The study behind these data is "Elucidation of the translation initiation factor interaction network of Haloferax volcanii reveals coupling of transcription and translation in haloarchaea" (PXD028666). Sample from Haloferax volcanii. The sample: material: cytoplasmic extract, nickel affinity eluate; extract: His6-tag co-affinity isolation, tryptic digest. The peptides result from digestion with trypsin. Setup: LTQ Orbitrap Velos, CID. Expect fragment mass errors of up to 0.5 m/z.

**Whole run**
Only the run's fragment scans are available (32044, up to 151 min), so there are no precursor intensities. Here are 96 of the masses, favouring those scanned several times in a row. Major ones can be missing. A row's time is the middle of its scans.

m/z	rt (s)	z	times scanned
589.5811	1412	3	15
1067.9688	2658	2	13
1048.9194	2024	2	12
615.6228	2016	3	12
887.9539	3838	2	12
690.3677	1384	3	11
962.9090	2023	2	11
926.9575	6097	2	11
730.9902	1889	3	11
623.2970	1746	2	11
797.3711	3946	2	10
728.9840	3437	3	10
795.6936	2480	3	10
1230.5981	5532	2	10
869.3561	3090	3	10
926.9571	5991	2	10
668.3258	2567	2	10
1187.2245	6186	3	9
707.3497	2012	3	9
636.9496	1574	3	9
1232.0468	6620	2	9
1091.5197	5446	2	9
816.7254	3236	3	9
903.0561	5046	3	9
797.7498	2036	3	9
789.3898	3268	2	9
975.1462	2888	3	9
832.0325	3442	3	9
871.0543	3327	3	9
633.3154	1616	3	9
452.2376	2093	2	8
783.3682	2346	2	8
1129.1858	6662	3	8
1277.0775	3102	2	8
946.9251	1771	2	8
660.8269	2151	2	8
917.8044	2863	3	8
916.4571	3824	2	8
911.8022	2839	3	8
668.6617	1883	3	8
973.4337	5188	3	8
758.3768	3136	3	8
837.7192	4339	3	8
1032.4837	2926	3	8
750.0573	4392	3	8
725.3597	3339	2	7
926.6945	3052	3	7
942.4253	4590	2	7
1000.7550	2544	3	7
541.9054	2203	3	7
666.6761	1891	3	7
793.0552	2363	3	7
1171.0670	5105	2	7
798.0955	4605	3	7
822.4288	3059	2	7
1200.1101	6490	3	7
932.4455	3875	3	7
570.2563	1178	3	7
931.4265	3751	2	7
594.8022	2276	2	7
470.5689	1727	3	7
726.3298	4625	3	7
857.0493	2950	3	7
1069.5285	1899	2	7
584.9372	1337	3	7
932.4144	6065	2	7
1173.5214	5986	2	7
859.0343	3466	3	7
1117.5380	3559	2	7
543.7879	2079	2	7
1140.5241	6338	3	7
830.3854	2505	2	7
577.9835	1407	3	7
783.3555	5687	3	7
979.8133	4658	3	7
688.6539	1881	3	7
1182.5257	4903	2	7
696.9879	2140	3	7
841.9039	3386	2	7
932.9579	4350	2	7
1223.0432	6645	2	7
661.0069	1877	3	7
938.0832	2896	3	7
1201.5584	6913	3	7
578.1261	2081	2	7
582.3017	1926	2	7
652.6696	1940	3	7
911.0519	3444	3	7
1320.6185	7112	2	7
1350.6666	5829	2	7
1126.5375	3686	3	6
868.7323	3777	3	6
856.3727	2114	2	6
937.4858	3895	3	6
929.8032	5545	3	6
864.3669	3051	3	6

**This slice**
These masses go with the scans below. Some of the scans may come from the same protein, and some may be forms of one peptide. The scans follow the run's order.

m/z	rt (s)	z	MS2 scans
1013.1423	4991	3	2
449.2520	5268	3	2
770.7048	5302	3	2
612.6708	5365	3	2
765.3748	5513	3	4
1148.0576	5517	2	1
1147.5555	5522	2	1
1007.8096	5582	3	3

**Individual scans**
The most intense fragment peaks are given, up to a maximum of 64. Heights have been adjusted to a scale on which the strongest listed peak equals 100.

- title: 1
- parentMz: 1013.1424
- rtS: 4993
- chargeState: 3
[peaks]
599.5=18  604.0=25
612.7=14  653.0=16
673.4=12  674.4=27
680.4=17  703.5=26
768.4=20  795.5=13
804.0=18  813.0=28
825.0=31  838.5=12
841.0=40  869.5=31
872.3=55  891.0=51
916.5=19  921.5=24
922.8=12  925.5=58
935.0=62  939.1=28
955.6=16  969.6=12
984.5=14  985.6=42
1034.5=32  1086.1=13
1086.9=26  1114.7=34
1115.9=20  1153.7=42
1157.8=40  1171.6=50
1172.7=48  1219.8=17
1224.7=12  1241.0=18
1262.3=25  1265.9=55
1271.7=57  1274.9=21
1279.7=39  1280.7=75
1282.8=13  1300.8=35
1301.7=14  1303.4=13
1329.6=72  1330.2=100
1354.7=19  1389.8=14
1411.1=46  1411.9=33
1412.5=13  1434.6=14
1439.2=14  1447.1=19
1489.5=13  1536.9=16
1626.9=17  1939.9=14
Likeliest peptide: IANAYPQHETVELSALEGENM(ox)DEVYAK
Confidence: 90%
Peak labels:
768.4	b14-H2O²⁺
813.0	b15²⁺
869.5	b16²⁺
985.6	y8
1114.7	y9
1115.9	y9+i
1157.8	b21²⁺
1171.6	y10
1224.7	b11
1279.7	b23²⁺
1282.8	y11-H2O
1300.8	y11
1301.7	y11+i
1329.6	b24²⁺
1411.1	b25²⁺

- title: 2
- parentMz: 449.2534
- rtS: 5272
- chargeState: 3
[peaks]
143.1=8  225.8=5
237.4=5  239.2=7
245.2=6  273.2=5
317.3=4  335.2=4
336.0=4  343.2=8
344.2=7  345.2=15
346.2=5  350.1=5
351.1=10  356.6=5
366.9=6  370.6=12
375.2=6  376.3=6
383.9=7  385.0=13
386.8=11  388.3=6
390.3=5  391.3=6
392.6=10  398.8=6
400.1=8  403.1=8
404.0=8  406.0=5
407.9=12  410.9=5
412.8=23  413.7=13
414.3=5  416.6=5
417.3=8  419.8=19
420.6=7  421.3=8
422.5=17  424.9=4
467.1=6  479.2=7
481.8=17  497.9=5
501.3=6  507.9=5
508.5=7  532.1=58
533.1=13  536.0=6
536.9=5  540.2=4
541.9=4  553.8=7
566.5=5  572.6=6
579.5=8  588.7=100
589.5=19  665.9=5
Likeliest peptide: GLLTDLRDSISR
Confidence: 30%
Peak labels:
375.2	y3
385.0	b4 or b7²⁺
392.6	y10³⁺
532.1	y9²⁺
588.7	y10²⁺

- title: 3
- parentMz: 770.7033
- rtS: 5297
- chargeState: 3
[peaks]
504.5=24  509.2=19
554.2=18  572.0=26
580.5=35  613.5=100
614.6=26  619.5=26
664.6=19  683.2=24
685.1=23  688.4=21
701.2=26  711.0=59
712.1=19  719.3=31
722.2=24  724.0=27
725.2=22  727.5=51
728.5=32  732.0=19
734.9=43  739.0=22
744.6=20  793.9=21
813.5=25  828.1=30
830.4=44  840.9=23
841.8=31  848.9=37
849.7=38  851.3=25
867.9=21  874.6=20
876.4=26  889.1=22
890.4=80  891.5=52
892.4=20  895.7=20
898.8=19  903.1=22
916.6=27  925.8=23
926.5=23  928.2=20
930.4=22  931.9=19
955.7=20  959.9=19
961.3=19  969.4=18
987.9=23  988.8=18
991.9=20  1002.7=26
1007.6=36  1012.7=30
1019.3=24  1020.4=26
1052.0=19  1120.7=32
Likeliest peptide: M(ox)ESDRTLSALGNEYNPDILR
Confidence: 90%
Peak labels:
504.5	b9²⁺
613.5	y5
614.6	y5+i
711.0	b13²⁺
727.5	y6
849.7	b15²⁺
890.4	y7
891.5	y7+i
916.6	y16²⁺
955.7	b17²⁺
1007.6	b9
1120.7	b10

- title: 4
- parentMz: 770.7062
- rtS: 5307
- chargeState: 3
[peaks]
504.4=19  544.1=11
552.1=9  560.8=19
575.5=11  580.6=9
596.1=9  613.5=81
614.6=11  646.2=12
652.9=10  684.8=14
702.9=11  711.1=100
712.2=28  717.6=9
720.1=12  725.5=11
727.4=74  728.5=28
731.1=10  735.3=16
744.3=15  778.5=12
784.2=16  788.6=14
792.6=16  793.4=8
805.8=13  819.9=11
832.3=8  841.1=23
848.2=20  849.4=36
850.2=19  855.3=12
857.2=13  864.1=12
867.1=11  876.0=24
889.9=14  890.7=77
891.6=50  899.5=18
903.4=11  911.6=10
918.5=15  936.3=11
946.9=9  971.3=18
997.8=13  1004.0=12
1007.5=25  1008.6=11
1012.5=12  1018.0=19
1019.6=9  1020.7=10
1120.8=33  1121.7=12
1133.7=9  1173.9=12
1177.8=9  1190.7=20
Same precursor as scan 3 and at about the same time. Recurring here: that scan's b9, b9²⁺, b10, b13²⁺, y5, y6 and y7.
Likeliest peptide: M(ox)ESDRTLSALGNEYNPDILR
Confidence: 99%
Peak labels:
504.4	b9²⁺
560.8	b10²⁺
596.1	y10²⁺
613.5	y5
614.6	y5+i
711.1	b13²⁺
727.4	y6
728.5	y6+i
792.6	b14²⁺
849.4	b7 or b15²⁺
890.7	y7
891.6	y7+i
918.5	b8-H2O
1007.5	b9
1008.6	b9+i
1018.0	y18²⁺
1019.6	y8
1120.8	b10
1121.7	b10+i
1133.7	y9
1177.8	b11
1190.7	y10

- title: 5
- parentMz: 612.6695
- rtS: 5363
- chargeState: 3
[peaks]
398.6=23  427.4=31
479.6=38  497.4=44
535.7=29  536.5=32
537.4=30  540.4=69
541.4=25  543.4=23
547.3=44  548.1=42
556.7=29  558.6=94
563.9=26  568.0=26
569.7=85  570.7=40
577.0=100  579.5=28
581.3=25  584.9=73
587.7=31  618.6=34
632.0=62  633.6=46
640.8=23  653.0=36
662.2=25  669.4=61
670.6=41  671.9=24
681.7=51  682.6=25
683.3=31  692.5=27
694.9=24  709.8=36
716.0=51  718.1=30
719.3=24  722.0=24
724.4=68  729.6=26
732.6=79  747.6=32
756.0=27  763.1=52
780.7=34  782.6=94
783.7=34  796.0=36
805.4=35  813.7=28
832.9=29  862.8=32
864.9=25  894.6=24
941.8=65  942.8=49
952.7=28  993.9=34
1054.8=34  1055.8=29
Likeliest peptide: RIEELTAAGLLELHDR
Confidence: 99%
Peak labels:
427.4	y3
540.4	y4
541.4	y4+i
669.4	y5
719.3	y13²⁺
782.6	y6
783.7	y6+i
813.7	b7
941.8	b9
942.8	b9+i
952.7	y8
1054.8	b10
1055.8	b10+i

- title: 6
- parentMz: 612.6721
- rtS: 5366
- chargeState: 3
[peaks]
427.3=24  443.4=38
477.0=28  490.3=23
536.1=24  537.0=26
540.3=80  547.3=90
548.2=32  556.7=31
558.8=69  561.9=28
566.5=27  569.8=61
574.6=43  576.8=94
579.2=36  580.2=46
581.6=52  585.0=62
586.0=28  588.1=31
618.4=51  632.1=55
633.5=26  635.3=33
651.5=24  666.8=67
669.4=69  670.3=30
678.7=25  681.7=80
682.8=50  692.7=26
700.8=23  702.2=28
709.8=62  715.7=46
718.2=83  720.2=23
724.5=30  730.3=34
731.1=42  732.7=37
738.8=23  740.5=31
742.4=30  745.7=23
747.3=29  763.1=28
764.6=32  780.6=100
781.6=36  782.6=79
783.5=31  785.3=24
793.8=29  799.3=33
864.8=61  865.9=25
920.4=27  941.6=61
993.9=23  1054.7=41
Same precursor as scan 5 and at about the same time. The peaks in common include that scan's b9, b10, y3, y4, y5 and y6.
Likeliest peptide: RIEELTAAGLLELHDR
Confidence: 99%
Peak labels:
427.3	y3
477.0	y8²⁺
540.3	y4
669.4	y5
670.3	y5+i
742.4	b6
782.6	y6
783.5	y6+i
941.6	b9
1054.7	b10

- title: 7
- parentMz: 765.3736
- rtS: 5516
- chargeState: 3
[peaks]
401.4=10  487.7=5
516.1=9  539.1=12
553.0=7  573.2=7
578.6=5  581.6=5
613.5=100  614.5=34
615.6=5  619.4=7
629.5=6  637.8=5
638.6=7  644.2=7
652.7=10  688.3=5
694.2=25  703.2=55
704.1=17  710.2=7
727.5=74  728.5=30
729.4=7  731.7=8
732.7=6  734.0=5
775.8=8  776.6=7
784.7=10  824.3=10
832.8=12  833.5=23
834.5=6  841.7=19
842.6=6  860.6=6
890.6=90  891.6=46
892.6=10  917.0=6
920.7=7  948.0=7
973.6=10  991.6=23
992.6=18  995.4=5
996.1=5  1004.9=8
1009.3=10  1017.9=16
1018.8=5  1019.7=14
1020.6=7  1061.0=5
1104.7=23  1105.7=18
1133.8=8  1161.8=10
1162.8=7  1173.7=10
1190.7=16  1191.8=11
Relative to scan 3, the neutral mass is about 15.99 Da lighter. Recurring here: scan 3's y5, y6 and y7. Moved by the same mass, divided by the ion's charge: that scan's b9 to 991.6, b10 to 1104.7, b13²⁺ to 703.2, b15²⁺ to 841.7.
Likeliest peptide: MESDRTLSALGNEYNPDILR
Confidence: 99%
Peak labels:
401.4	y3
553.0	b10²⁺
581.6	b11²⁺
613.5	y5
614.5	y5+i
619.4	b5
638.6	b12²⁺
652.7	y11²⁺
694.2	b13-H2O²⁺
703.2	b13²⁺
727.5	y6
728.5	y6+i
731.7	y13²⁺
784.7	b14²⁺
833.5	b7
834.5	b7+i
841.7	b15²⁺
890.6	y7
891.6	y7+i
920.7	b8
991.6	b9
992.6	b9+i
1017.9	y18²⁺
1019.7	y8
1020.6	y8+i
1104.7	b10
1105.7	b10+i
1133.8	y9
1161.8	b11
1162.8	b11+i
1173.7	y10-NH3
1190.7	y10
1191.8	y10+i

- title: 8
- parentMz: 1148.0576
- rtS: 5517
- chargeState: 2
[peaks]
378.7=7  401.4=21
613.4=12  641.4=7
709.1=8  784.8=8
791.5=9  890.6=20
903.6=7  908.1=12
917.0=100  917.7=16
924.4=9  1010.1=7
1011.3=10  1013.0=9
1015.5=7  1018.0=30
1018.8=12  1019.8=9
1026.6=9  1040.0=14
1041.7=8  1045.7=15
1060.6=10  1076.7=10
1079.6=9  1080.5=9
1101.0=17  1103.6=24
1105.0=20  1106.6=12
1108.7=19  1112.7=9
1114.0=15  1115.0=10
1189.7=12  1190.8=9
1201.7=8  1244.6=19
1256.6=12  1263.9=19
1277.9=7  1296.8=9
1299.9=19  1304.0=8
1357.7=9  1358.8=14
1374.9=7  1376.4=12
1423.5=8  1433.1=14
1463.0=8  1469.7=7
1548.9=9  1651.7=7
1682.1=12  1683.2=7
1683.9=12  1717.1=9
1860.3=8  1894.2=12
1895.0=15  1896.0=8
Likeliest peptide: MESDRTLSALGNEYNPDILR with an M+1 precursor
Confidence: 95%
Peak labels:
401.4	y3
613.4	y5
784.8	b14²⁺
890.6	y7
903.6	b8-NH3
917.0	y16²⁺
1076.7	a10
1304.0	y11
1374.9	y12
1682.1	b15
1683.2	b15+i
1894.2	b17
1895.0	b17+i

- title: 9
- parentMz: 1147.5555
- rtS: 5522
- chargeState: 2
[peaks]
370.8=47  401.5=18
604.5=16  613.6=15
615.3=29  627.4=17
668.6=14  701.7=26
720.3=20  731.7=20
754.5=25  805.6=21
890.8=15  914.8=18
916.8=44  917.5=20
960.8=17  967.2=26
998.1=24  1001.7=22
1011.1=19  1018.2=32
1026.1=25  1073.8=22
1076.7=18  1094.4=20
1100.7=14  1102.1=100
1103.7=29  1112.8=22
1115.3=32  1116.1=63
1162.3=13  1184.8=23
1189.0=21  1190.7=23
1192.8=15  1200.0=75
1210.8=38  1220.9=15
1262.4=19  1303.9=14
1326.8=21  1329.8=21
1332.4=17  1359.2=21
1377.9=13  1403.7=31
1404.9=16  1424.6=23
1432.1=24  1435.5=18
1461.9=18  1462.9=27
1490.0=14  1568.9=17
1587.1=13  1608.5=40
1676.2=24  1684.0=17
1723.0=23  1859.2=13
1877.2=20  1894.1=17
The same neutral mass as scan 7, in a different charge state and at about the same time. Shared peaks include that scan's y3, y5, y10 and y13²⁺.
Likeliest peptide: MESDRTLSALGNEYNPDILR
Confidence: 90%
Peak labels:
401.5	y3
613.6	y5
720.3	b6
731.7	y13²⁺
916.8	y16²⁺
1190.7	y10
1303.9	y11
1461.9	y13

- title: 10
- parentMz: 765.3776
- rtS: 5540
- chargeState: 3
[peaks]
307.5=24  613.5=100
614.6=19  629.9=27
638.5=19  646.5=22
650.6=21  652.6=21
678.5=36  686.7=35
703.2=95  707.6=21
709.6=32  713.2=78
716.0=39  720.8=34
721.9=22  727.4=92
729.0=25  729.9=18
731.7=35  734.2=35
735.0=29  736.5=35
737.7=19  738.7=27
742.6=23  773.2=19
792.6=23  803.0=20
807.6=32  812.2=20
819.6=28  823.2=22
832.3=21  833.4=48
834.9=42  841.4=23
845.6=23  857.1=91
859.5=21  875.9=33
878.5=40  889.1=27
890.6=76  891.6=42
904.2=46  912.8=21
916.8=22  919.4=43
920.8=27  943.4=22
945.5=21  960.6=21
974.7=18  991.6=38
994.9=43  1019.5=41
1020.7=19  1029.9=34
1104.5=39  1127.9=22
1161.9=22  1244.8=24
The same precursor as scan 7 and at about the same time. Recurring here: that scan's b13²⁺, b15²⁺, y5, y6, y7, y8, y11²⁺ and y13²⁺.
Likeliest peptide: MESDRTLSALGNEYNPDILR
Confidence: 99%
Peak labels:
307.5	y5²⁺
613.5	y5
614.6	y5+i
638.5	b12²⁺
652.6	y11²⁺
703.2	b13²⁺
727.4	y6
731.7	y13²⁺
833.4	b7
841.4	b15²⁺
890.6	y7
891.6	y7+i
916.8	y16²⁺
991.6	b9
1019.5	y8
1104.5	b10

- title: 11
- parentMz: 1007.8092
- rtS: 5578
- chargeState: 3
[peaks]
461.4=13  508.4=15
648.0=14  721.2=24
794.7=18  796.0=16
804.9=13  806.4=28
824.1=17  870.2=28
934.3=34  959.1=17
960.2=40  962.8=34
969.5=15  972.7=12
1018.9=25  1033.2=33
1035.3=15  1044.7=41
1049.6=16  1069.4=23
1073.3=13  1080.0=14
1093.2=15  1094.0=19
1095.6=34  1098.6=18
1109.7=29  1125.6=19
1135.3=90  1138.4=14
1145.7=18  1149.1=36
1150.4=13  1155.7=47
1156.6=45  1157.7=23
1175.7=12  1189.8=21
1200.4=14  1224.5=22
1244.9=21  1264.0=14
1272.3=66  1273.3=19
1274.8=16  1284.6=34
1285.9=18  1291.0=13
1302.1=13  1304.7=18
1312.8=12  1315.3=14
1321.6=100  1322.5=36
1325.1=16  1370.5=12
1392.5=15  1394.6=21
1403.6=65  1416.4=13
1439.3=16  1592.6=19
Compared with scan 1, the neutral mass is about 16.00 Da lighter. Shared peaks include scan 1's b11. Shifted by that mass: scan 1's y8 to 969.5, y9 to 1098.6, y10 to 1155.7, y11 to 1284.6.
Likeliest peptide: IANAYPQHETVELSALEGENMDEVYAK
Confidence: 90%
Peak labels:
934.3	b17²⁺
962.8	b18²⁺
969.5	y8
1098.6	y9
1125.6	b10
1138.4	y10-NH3
1155.7	y10
1224.5	b11
1284.6	y11

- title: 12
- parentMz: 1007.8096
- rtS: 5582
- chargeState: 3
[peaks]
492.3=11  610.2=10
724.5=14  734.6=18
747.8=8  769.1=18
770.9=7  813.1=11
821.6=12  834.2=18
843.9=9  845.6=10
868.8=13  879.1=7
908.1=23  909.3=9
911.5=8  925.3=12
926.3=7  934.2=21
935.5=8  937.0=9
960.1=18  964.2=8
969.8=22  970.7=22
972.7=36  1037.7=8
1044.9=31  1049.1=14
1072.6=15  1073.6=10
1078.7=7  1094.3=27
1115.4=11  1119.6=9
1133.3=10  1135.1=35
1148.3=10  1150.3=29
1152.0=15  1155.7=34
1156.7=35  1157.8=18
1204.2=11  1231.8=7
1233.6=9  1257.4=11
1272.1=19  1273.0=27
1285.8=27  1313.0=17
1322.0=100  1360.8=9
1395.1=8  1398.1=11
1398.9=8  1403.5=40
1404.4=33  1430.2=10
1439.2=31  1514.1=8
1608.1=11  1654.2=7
Likeliest peptide: IANAYPQHETVELSALEGENMDEVYAK
Confidence: 60%
Peak labels:
724.5	y6
813.1	b15²⁺
934.2	b17²⁺
964.2	y26-H2O³⁺
1155.7	y10

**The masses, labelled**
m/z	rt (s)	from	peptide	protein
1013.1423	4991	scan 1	IANAYPQHETVELSALEGENM(ox)DEVYAK	GTP-binding protein (A0A558FYK3)
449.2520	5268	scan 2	GLLTDLRDSISR (only a guess)	GTP-binding protein (A0A558FYK3), if the peptide is right
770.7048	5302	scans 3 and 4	M(ox)ESDRTLSALGNEYNPDILR	Helix-turn-helix domain-containing protein (A0A558GDY5)
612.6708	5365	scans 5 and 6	RIEELTAAGLLELHDR	Helix-turn-helix domain-containing protein (A0A558GDY5)
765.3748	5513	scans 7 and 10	MESDRTLSALGNEYNPDILR	Helix-turn-helix domain-containing protein (A0A558GDY5)
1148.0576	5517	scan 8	MESDRTLSALGNEYNPDILR with an M+1 precursor	Helix-turn-helix domain-containing protein (A0A558GDY5)
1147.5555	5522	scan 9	MESDRTLSALGNEYNPDILR	Helix-turn-helix domain-containing protein (A0A558GDY5)
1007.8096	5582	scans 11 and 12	IANAYPQHETVELSALEGENMDEVYAK	GTP-binding protein (A0A558FYK3)

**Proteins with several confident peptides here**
- Scans 3, 4, 5, 6, 7, 8, 9 and 10: 2 peptides of Helix-turn-helix domain-containing protein (FQA18_03550, A0A558GDY5). These scans cover residues 1-20 and 45-60 of its 112 residues.